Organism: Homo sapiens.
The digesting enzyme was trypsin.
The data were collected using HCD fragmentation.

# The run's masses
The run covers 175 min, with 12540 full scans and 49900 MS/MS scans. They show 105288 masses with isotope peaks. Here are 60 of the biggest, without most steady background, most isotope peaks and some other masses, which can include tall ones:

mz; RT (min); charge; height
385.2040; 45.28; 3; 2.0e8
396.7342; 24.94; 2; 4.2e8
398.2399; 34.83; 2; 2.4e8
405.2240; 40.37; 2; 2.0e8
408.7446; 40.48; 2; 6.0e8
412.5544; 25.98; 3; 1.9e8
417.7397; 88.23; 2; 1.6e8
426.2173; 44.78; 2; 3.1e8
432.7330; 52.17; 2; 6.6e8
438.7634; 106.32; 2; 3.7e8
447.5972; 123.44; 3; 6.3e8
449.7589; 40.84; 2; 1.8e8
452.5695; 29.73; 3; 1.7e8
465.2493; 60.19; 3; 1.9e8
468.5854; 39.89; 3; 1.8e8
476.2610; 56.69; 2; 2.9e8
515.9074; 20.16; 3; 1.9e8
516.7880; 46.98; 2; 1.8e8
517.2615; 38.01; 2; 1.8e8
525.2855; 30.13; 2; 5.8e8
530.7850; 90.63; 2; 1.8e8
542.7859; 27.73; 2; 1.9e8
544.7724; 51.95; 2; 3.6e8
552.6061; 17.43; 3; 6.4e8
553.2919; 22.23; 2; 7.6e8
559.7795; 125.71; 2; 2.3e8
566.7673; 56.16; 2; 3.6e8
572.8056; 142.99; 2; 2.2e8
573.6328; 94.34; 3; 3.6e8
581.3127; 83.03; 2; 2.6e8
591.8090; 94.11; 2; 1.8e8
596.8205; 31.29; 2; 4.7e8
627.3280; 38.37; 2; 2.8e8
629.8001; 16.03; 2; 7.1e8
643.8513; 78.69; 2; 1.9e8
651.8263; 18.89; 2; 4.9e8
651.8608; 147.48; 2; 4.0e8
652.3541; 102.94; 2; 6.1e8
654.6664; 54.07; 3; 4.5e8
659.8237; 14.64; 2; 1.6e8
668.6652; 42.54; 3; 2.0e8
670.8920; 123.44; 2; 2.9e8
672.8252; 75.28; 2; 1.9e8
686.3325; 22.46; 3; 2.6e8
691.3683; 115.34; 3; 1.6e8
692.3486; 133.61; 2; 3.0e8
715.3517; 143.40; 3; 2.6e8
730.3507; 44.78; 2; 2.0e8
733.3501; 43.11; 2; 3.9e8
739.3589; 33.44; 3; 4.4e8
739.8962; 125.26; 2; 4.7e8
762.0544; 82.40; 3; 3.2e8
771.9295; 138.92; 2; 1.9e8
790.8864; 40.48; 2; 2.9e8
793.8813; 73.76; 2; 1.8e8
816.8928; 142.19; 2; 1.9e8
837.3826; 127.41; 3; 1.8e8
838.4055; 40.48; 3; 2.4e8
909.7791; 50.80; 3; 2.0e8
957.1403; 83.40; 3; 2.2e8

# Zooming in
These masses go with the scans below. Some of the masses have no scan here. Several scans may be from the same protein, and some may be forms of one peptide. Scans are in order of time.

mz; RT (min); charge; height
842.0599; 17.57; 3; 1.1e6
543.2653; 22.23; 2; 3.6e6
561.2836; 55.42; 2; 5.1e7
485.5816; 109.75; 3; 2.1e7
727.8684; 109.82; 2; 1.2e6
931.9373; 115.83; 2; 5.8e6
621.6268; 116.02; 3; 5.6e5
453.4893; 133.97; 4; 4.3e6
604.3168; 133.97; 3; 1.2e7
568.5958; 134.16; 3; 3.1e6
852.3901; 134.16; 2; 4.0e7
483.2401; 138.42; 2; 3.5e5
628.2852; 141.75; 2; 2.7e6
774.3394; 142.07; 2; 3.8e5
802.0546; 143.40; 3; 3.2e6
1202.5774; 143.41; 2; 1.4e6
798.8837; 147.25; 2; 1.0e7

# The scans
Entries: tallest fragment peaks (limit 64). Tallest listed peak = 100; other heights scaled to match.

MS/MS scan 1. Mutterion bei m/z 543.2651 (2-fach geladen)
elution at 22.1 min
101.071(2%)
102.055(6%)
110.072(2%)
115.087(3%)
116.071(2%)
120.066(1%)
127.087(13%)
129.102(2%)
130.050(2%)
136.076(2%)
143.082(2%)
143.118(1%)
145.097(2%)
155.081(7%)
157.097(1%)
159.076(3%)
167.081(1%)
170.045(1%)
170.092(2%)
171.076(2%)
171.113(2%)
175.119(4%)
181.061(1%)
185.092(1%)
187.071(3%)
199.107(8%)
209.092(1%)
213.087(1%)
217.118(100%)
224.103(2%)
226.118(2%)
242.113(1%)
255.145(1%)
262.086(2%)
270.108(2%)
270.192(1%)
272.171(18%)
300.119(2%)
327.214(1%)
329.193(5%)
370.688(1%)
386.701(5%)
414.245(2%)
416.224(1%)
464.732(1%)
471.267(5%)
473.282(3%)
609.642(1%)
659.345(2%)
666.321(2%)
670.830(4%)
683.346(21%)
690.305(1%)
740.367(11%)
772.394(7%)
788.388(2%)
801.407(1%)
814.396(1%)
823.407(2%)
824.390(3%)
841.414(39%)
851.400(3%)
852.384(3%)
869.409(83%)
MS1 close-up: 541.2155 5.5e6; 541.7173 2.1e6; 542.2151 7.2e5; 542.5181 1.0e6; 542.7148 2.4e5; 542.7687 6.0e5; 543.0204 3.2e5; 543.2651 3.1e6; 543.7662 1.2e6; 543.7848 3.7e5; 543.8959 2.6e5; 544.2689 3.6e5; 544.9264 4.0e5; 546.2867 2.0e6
Sequences that fit: {"RLGSGPDGEPT": "99%"}
From: Protein kinase C gamma type (PRKCG, P05129)
Peak identities: 102.06 y1-H2O, 120.07 y1, 127.09 int. GP-CO, 143.12 int. LG-CO, 155.08 int. GP, 159.08 int. GE-CO, 171.11 int. LG, 185.09 int. PD-CO, 187.07 int. GE, 199.11 y2-H2O, 213.09 int. PD, 217.12 y2, 224.10 int. SGP-H2O, 242.11 int. SGP, 270.11 int. GPD, 270.19 b2, 327.21 b3, 370.69 b8^2, 414.25 b4, 471.27 b5, 666.32 b7-NH3, 683.35 b7, 740.37 b8, 841.41 a9, 851.40 b9-H2O, 852.38 b9-NH3, 869.41 b9

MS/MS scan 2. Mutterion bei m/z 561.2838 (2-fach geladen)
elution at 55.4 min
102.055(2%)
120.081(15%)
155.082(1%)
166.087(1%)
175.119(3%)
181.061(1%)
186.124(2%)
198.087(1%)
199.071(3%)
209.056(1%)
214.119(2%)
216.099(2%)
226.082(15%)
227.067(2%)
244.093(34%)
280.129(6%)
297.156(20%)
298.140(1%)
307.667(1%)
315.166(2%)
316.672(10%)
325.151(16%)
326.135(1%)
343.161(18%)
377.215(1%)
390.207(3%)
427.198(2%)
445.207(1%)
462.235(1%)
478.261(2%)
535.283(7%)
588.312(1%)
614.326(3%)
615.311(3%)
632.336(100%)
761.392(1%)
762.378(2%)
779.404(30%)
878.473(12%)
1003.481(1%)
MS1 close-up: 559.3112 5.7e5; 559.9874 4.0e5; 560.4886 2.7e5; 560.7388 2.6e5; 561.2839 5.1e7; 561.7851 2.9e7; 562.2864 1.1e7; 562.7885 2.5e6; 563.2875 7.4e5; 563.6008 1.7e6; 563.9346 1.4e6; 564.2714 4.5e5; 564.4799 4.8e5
Sequences that fit: {"ENVFPGTTTR": "99%"}
From: Protein kinase C gamma type (PRKCG, P05129)
Peak identities: 102.06 a1, 120.08 imm. F, 155.08 int. PG, 175.12 y1, 186.12 int. NV-CO, 214.12 int. NV, 216.10 a2, 226.08 b2-H2O, 227.07 b2-NH3, 244.09 b2, 307.67 y6-H2O^2, 315.17 a3, 316.67 y6^2, 325.15 b3-H2O, 326.14 b3-NH3, 343.16 b3, 377.22 y3, 390.21 y7^2, 478.26 y4, 535.28 y5, 614.33 y6-H2O, 615.31 y6-NH3, 632.34 y6, 761.39 y7-H2O, 762.38 y7-NH3, 779.40 y7, 878.47 y8

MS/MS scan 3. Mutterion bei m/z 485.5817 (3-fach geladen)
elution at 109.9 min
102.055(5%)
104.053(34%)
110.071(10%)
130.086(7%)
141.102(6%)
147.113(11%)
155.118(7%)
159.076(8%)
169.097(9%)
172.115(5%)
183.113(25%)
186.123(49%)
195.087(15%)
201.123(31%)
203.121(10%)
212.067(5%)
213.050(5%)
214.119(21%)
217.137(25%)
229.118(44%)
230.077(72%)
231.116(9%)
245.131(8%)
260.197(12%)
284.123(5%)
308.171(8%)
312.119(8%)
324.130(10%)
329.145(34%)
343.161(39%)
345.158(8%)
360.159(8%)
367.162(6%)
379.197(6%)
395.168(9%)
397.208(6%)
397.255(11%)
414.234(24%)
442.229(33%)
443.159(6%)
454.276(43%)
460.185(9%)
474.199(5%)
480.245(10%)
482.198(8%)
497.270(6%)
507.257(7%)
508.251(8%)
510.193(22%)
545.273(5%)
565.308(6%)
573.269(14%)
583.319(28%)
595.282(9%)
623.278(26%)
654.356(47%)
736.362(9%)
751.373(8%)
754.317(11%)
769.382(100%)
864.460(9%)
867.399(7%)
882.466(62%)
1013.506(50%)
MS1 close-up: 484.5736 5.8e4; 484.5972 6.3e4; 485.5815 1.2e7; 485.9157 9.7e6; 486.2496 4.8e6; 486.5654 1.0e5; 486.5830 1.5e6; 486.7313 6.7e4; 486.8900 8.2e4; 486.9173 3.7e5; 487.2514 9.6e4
Sequences that fit: {"LDNVMLDAEGHIK": "99%"}
From: Protein kinase C gamma type (PRKCG, P05129)
Peak identities: 102.06 imm. E, 104.05 imm. M, 110.07 imm. H, 130.09 y1-NH3, 147.11 y1, 186.12 int. NV-CO, 195.09 int. GH, 201.12 a2, 203.12 int. VM-CO, 214.12 int. NV, 217.14 int. ML-CO, 229.12 b2, 230.08 int. DN, 231.12 int. VM, 245.13 int. ML, 260.20 y2, 308.17 int. GHI, 324.13 int. EGH, 329.15 int. DNV, 343.16 b3, 345.16 int. NVM, 360.16 int. MLD, 395.17 int. AEGH, 397.26 y3, 414.23 a4, 442.23 b4, 454.28 y4, 460.19 int. DNVM, 507.26 y9^2, 545.27 a5, 565.31 y5-H2O, 573.27 b5, 583.32 y5, 654.36 y6, 751.37 y7-H2O, 769.38 y7, 864.46 y8-H2O, 882.47 y8, 1013.51 y9

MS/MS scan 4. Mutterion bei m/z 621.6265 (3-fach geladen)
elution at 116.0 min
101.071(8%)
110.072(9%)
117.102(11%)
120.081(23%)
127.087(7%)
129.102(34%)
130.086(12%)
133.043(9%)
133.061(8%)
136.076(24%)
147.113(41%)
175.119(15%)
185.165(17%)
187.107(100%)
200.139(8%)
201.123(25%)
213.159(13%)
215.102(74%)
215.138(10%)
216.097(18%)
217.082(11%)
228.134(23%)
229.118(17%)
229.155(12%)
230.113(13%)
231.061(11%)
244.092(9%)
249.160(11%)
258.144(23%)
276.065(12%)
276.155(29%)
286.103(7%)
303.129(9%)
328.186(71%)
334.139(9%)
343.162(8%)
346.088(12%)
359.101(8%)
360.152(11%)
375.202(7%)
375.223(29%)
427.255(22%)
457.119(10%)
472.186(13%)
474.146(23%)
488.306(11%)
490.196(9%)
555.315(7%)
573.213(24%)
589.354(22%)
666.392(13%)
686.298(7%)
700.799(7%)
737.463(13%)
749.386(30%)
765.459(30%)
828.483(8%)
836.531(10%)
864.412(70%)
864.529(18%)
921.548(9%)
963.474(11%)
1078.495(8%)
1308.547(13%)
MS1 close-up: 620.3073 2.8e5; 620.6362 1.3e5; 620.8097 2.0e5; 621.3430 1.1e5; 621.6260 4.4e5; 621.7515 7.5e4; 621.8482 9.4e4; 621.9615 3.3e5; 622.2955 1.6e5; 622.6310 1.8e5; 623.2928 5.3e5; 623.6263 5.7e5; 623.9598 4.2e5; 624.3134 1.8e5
Sequences that fit: {"DVIVQDDDVDC[Carbamidomethyl]TLVEK": "99%"}
From: Protein kinase C gamma type (PRKCG, P05129)
Peak identities: 101.07 imm. Q, 129.10 y1-H2O, 130.09 y1-NH3, 133.04 imm. C(cam), 147.11 y1, 185.17 int. VI-CO, 187.11 a2, 200.14 int. VQ-CO, 201.12 int. VE-CO, 213.16 int. VI, 215.10 b2, 215.14 int. TL, 216.10 int. QD-CO, 228.13 int. VQ, 229.12 int. VE, 231.06 int. DD, 244.09 int. QD, 258.14 y2-H2O, 276.07 int. DC[Carbamidomethyl], 276.16 y2, 328.19 b3, 343.16 int. VQD, 346.09 int. DDD, 375.22 y3, 427.26 b4, 474.15 int. QDDD, 488.31 y4, 490.20 int. DC[Carbamidomethyl]TL, 555.32 b5, 589.35 y5, 749.39 y6, 864.41 y7, 963.47 y8

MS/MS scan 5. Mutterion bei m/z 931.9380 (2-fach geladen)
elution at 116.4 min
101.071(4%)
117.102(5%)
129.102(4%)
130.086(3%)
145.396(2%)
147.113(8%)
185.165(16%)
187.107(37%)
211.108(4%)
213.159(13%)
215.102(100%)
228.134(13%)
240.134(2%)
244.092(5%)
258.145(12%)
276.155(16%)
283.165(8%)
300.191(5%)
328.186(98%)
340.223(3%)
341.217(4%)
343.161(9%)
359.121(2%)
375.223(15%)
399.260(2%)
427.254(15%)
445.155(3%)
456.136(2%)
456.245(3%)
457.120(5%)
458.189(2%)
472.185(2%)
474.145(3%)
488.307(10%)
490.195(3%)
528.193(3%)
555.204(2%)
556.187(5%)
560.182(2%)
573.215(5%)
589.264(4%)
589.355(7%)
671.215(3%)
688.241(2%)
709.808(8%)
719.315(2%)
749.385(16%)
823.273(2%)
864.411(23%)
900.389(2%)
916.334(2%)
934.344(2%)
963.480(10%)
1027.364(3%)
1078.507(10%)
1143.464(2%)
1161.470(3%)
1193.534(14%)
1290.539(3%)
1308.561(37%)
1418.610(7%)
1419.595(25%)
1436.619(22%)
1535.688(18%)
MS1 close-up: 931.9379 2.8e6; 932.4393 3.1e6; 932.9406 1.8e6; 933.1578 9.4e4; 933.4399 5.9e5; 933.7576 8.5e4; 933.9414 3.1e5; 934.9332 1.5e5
Same neutral mass as scan 4, at another charge and at about the same time. Shared peaks include scan 4's y1, y2, y3, y4, y5, y6, y7 and y8.
Sequences that fit: {"DVIVQDDDVDC[Carbamidomethyl]TLVEK": "99%"}
From: Protein kinase C gamma type (PRKCG, P05129)
Peak identities: 101.07 imm. Q, 129.10 y1-H2O, 130.09 y1-NH3, 147.11 y1, 185.17 int. VI-CO, 187.11 a2, 213.16 int. VI, 215.10 b2, 228.13 int. VQ, 244.09 int. QD, 258.15 y2-H2O, 276.16 y2, 300.19 a3, 328.19 b3, 341.22 int. IVQ, 343.16 int. VQD, 359.12 int. QDD, 375.22 y3, 399.26 a4, 427.25 b4, 445.16 int. DDDV, 456.25 int. IVQD, 458.19 int. VQDD, 474.15 int. QDDD, 488.31 y4, 490.20 int. DC[Carbamidomethyl]TL, 589.36 y5, 709.81 y12-H2O^2, 749.39 y6, 864.41 y7, 900.39 b8, 963.48 y8, 1078.51 y9, 1193.53 y10, 1290.54 y11-H2O, 1308.56 y11, 1418.61 y12-H2O, 1419.60 y12-NH3, 1436.62 y12, 1535.69 y13

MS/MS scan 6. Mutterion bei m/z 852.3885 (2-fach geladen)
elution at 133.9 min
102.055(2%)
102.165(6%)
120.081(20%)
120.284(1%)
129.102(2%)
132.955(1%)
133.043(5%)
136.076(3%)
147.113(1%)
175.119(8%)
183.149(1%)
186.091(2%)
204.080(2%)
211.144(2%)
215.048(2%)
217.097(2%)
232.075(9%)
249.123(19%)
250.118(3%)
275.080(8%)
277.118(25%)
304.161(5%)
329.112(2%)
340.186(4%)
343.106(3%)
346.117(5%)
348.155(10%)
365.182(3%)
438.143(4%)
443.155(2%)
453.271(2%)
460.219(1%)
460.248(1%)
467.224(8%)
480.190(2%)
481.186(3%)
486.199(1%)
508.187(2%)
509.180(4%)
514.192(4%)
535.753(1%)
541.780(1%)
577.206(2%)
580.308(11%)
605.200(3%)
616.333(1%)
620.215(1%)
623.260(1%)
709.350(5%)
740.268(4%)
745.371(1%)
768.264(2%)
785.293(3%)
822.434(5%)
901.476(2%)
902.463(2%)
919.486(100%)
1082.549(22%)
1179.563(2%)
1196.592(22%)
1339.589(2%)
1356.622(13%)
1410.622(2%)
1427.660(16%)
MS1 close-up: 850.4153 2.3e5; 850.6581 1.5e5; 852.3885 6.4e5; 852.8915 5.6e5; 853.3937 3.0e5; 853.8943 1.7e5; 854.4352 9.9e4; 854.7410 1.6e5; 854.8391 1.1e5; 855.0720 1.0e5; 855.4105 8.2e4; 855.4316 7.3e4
Sequences that fit: {"FEAC[Carbamidomethyl]NYPLELYER": "99%"}
From: Protein kinase C gamma type (PRKCG, P05129)
Peak identities: 102.06 imm. E, 120.08 imm. F, 133.04 imm. C(cam), 136.08 imm. Y, 175.12 y1, 183.15 int. PL-CO, 204.08 int. AC[Carbamidomethyl]-CO, 211.14 int. PL, 232.08 int. AC[Carbamidomethyl], 249.12 a2, 275.08 int. C[Carbamidomethyl]N, 277.12 b2, 304.16 y2, 340.19 int. PLE, 346.12 int. AC[Carbamidomethyl]N, 348.16 b3, 438.14 int. C[Carbamidomethyl]NY, 453.27 int. PLEL, 460.25 y7^2, 467.22 y3, 480.19 a4, 508.19 b4, 509.18 int. AC[Carbamidomethyl]NY, 541.78 y8^2, 580.31 y4, 605.20 b5-NH3, 616.33 int. PLELY, 709.35 y5, 745.37 int. PLELYE, 768.26 b6-NH3, 785.29 b6, 822.43 y6, 901.48 y7-H2O, 902.46 y7-NH3, 919.49 y7, 1082.55 y8, 1179.56 y9-NH3, 1196.59 y9, 1339.59 y10-NH3, 1356.62 y10, 1410.62 y11-NH3, 1427.66 y11

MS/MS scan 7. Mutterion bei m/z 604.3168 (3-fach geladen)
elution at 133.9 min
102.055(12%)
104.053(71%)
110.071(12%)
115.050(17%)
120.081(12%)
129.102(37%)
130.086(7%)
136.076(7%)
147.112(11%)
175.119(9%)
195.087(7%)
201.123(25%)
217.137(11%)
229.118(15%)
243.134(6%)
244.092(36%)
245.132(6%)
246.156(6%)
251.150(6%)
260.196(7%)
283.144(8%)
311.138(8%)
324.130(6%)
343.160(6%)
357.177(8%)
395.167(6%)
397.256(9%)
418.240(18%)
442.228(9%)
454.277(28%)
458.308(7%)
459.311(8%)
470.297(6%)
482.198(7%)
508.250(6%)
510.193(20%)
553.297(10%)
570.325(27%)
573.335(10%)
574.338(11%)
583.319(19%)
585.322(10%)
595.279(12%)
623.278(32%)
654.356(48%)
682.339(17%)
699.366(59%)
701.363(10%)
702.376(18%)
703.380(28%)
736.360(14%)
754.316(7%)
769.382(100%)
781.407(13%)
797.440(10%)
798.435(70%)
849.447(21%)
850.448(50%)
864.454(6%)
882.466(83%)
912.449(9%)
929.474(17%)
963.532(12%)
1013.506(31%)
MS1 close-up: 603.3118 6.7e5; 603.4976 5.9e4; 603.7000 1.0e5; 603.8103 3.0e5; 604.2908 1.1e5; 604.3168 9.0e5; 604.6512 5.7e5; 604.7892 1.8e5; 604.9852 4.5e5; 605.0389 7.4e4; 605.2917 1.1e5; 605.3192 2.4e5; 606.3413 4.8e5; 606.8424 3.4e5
Against scan 3, this peptide measures about 356.21 Da heavier. The peaks in common include scan 3's y2, y3, y4, y5, y6, y7, y8 and y9. Shifted by that mass: scan 3's b2 to 585.32 (b5 here), b3 to 699.37 (b6 here), b4 to 798.44 (b7 here), b5 to 929.47 (b8 here).
Sequences that fit: {"DLKLDNVMLDAEGHIK": "99%"}
From: Protein kinase C gamma type (PRKCG, P05129)
Peak identities: 102.06 imm. E, 104.05 imm. M, 110.07 imm. H, 129.10 y1-H2O, 130.09 y1-NH3, 147.11 y1, 195.09 int. GH, 201.12 a2, 217.14 int. ML-CO, 229.12 b2, 245.13 int. ML, 251.15 int. HI, 260.20 y2, 324.13 int. EGH, 343.16 int. LDN, 395.17 int. AEGH, 397.26 y3, 442.23 int. LDNV, 454.28 y4, 470.30 b4, 583.32 y5, 585.32 b5, 654.36 y6, 682.34 b6-NH3, 699.37 b6, 769.38 y7, 781.41 b7-NH3, 798.44 b7, 864.45 y8-H2O, 882.47 y8, 912.45 b8-NH3, 929.47 b8, 1013.51 y9

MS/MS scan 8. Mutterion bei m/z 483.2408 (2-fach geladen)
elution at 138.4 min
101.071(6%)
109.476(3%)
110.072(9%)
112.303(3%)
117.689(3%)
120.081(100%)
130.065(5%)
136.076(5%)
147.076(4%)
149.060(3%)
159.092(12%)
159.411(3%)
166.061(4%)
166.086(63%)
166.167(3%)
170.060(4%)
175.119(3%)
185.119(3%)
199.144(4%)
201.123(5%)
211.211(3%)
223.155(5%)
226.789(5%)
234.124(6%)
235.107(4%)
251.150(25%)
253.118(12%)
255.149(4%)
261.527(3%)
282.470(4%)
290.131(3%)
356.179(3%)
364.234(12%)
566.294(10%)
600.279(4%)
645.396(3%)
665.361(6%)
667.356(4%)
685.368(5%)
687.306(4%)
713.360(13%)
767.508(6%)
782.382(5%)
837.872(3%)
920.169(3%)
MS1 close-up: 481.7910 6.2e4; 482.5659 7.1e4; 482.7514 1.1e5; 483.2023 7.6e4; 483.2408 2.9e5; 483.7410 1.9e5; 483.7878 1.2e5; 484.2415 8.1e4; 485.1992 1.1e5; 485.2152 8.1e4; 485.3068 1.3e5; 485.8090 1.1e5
Sequences that fit: {"LHISDFSF": "99%"}
From: Protein kinase C gamma type (PRKCG, P05129)
Peak identities: 110.07 imm. H, 120.08 imm. F, 166.09 y1, 201.12 int. IS, 223.16 a2, 235.11 y2-H2O, 251.15 b2, 253.12 y2, 364.23 b3, 566.29 b5, 685.37 a6, 713.36 b6, 782.38 b7-H2O

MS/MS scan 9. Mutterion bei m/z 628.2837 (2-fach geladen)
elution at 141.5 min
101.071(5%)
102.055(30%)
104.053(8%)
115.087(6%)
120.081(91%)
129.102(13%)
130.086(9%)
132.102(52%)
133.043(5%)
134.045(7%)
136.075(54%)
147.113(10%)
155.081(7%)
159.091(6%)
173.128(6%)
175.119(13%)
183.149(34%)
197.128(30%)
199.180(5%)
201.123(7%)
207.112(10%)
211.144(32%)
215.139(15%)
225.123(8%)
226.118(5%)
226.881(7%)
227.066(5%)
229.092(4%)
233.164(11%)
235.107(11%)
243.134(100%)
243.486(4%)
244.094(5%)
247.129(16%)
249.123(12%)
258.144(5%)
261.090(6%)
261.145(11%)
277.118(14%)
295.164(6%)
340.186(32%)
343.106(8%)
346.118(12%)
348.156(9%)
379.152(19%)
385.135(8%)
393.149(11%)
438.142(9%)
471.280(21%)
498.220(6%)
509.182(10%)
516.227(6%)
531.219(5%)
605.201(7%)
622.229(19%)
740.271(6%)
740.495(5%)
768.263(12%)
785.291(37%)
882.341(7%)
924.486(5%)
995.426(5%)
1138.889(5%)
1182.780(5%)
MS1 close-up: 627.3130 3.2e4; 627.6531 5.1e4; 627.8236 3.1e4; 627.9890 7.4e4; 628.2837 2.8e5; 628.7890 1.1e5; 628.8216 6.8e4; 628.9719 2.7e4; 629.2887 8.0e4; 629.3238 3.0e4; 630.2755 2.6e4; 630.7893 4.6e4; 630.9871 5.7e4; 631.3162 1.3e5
Against scan 6, the neutral mass is about 448.21 Da lighter. The peaks in common include that scan's b2, b3 and b6. Shifted by that mass: that scan's y4 to 132.10 (y1 here), y5 to 261.15 (y2 here), y7 to 471.28 (y4 here).
Sequences that fit: {"FEAC[Carbamidomethyl]NYPLEL": "99%"}
From: Protein kinase C gamma type (PRKCG, P05129)
Peak identities: 102.06 imm. E, 120.08 imm. F, 132.10 y1, 133.04 imm. C(cam), 136.08 imm. Y, 183.15 int. PL-CO, 211.14 int. PL, 243.13 y2-H2O, 249.12 a2, 261.15 y2, 277.12 b2, 340.19 int. PLE, 346.12 int. AC[Carbamidomethyl]N, 348.16 b3, 438.14 int. C[Carbamidomethyl]NY, 471.28 y4, 509.18 int. AC[Carbamidomethyl]NY, 605.20 b5-NH3, 622.23 b5, 768.26 b6-NH3, 785.29 b6, 882.34 b7, 995.43 b8

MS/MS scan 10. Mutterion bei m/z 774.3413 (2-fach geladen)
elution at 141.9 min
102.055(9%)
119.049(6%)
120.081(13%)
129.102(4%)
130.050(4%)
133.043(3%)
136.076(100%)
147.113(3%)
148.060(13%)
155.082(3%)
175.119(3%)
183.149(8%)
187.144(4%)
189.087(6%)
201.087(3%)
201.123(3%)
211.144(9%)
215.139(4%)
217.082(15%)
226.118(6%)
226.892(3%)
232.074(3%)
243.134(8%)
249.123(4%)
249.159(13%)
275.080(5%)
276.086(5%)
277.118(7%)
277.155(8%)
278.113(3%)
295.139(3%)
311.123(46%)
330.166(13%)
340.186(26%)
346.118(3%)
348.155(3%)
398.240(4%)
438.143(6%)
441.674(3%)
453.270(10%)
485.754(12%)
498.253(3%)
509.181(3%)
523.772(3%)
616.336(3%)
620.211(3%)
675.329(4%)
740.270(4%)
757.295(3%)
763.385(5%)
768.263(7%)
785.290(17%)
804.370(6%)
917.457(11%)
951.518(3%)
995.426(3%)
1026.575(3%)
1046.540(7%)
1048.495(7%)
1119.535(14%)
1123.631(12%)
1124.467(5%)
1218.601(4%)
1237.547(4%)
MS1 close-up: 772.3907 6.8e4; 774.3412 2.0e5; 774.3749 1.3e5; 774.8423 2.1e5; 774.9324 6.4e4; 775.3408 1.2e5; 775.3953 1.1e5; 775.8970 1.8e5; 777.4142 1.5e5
Relative to scan 6, the neutral mass is about 156.09 Da lighter. Shared peaks include that scan's b2, b3 and b6. Moved by the same mass: that scan's y3 to 311.12 (y2 here), y7 to 763.39 (y6 here).
Sequences that fit: {"FEAC[Carbamidomethyl]NYPLELYE": "99%"}
From: Protein kinase C gamma type (PRKCG, P05129)
Peak identities: 102.06 imm. E, 120.08 imm. F, 130.05 y1-H2O, 133.04 imm. C(cam), 136.08 imm. Y, 148.06 y1, 183.15 int. PL-CO, 201.09 int. EA, 211.14 int. PL, 215.14 int. LE-CO, 232.07 int. AC[Carbamidomethyl], 243.13 int. LE, 249.12 a2, 249.16 int. LY-CO, 275.08 int. C[Carbamidomethyl]N, 277.12 b2, 277.16 int. LY, 278.11 int. NY, 311.12 y2, 340.19 int. PLE, 346.12 int. AC[Carbamidomethyl]N, 348.16 b3, 438.14 int. C[Carbamidomethyl]NY, 453.27 int. PLEL, 509.18 int. AC[Carbamidomethyl]NY, 616.34 int. PLELY, 757.30 a6, 763.39 y6, 768.26 b6-NH3, 785.29 b6, 995.43 b8, 1124.47 b9, 1237.55 b10

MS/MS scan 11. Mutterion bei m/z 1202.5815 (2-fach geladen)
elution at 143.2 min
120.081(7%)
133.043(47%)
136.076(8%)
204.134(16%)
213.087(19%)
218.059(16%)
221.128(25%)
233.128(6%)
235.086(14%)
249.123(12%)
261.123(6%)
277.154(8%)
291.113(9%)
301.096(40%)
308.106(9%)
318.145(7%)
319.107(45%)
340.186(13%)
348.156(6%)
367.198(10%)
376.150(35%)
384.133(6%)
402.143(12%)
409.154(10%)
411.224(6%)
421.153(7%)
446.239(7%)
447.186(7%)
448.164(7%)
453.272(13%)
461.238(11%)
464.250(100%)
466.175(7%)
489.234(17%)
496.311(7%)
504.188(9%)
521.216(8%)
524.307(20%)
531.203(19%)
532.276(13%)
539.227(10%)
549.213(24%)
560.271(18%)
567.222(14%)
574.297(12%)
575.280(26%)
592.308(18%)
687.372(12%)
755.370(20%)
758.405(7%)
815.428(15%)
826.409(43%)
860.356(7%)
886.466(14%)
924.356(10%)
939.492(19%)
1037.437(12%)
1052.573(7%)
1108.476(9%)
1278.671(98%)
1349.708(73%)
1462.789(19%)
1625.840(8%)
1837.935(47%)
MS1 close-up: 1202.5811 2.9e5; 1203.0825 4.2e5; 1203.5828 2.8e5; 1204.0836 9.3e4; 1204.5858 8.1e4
Sequences that fit: {"TFC[Carbamidomethyl]GTPDYIAPEIIAYQPYGK": "99%"}
From: Protein kinase C gamma type (PRKCG, P05129) (or a close relative)
Peak identities: 120.08 imm. F, 133.04 imm. C(cam), 136.08 imm. Y, 204.13 y2, 213.09 int. PD, 218.06 int. C[Carbamidomethyl]G, 221.13 a2, 233.13 int. PY-CO, 249.12 b2, 261.12 int. PY, 277.15 int. YI, 301.10 int. C[Carbamidomethyl]GT-H2O, 308.11 int. FC[Carbamidomethyl], 318.15 int. PYG, 319.11 int. C[Carbamidomethyl]GT, 340.19 int. PEI, 367.20 y3, 376.15 int. PDY, 409.15 b3, 411.22 int. IAPE, 446.24 y4-H2O, 448.16 b4-H2O, 453.27 int. PEII, 464.25 y4, 466.18 b4, 489.23 int. PDYI, 524.31 int. PEIIA, 539.23 a5, 549.21 b5-H2O, 560.27 int. PDYIA, 567.22 b5, 575.28 y5-NH3, 592.31 y5, 687.37 int. PEIIAY, 755.37 y6, 826.41 y7, 924.36 b8-H2O, 939.49 y8, 1037.44 b9-H2O, 1052.57 y9, 1108.48 b10-H2O, 1278.67 y11, 1349.71 y12, 1462.79 y13, 1837.94 y16

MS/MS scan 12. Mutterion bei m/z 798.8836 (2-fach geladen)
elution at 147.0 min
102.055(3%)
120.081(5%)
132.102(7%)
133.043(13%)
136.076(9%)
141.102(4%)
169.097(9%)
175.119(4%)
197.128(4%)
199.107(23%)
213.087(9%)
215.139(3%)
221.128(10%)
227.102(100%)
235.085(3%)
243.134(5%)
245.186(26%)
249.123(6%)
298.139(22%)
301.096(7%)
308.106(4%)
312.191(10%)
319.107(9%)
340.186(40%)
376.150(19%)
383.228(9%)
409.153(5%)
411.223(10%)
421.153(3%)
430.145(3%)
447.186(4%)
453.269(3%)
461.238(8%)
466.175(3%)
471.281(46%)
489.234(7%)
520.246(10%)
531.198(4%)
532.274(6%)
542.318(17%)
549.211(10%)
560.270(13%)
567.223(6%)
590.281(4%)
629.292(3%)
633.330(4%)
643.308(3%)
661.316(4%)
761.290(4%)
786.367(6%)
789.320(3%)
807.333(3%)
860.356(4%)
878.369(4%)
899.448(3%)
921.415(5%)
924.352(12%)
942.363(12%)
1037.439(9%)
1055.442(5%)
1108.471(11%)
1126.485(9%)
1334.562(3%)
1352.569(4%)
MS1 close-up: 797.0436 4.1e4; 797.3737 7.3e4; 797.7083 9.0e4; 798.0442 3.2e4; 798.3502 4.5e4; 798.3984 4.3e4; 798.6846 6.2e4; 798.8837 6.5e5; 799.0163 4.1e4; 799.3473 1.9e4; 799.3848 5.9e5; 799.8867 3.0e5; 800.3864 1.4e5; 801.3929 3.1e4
Sequences that fit: {"TFC[Carbamidomethyl]GTPDYIAPEII": "50%", "TFC[Carbamidomethyl]GTPDYIAPEIL": "50%"}
The sequence fits with Ile and with Leu.
From: Protein kinase C gamma type (PRKCG, P05129) (or a close relative)
Peak identities for the leading candidate: 102.06 imm. E, 120.08 imm. F, 132.10 y1, 133.04 imm. C(cam), 136.08 imm. Y, 221.13 a2, 245.19 y2, 249.12 b2, 298.14 int. APE, 301.10 int. C[Carbamidomethyl]GT-H2O, 319.11 int. C[Carbamidomethyl]GT, 340.19 int. PEI, 376.15 int. PDY, 409.15 b3, 411.22 int. IAPE, 453.27 y4-H2O, 466.18 b4, 471.28 y4, 489.23 int. PDYI, 542.32 y5, 549.21 b5-H2O, 560.27 int. PDYIA, 567.22 b5, 761.29 b7-H2O, 924.35 b8-H2O, 942.36 b8, 1037.44 b9-H2O, 1055.44 b9, 1108.47 b10-H2O, 1126.49 b10, 1334.56 b12-H2O, 1352.57 b12

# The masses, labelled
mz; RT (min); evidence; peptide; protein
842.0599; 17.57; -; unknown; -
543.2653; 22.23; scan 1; RLGSGPDGEPT; PRKCG
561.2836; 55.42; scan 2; ENVFPGTTTR; PRKCG
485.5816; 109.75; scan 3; LDNVMLDAEGHIK; PRKCG
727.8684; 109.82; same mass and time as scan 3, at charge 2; LDNVMLDAEGHIK; PRKCG
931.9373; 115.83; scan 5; DVIVQDDDVDC[Carbamidomethyl]TLVEK; PRKCG
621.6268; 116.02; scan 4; DVIVQDDDVDC[Carbamidomethyl]TLVEK; PRKCG
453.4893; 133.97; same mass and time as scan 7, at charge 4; DLKLDNVMLDAEGHIK; PRKCG
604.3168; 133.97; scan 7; DLKLDNVMLDAEGHIK; PRKCG
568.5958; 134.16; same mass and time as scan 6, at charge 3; FEAC[Carbamidomethyl]NYPLELYER; PRKCG
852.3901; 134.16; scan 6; FEAC[Carbamidomethyl]NYPLELYER; PRKCG
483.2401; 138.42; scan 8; LHISDFSF; PRKCG
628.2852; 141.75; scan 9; FEAC[Carbamidomethyl]NYPLEL; PRKCG
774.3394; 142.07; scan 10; FEAC[Carbamidomethyl]NYPLELYE; PRKCG
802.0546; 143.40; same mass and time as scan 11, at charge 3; TFC[Carbamidomethyl]GTPDYIAPEIIAYQPYGK; PRKCG (or a close relative)
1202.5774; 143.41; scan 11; TFC[Carbamidomethyl]GTPDYIAPEIIAYQPYGK; PRKCG (or a close relative)
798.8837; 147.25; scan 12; TFC[Carbamidomethyl]GTPDYIAPEII (I or L uncertain); PRKCG (or a close relative)

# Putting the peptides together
- Scans 1, 2, 3, 4, 5, 6, 7, 8, 9, 10, 11 and 12: 11 peptides of Protein kinase C gamma type (PRKCG, P05129). These scans cover residues 302-314, 346-353, 385-400, 480-495, 504-534 and 597-607 of its 697 residues. 2 of the peptides could also come from a close relative.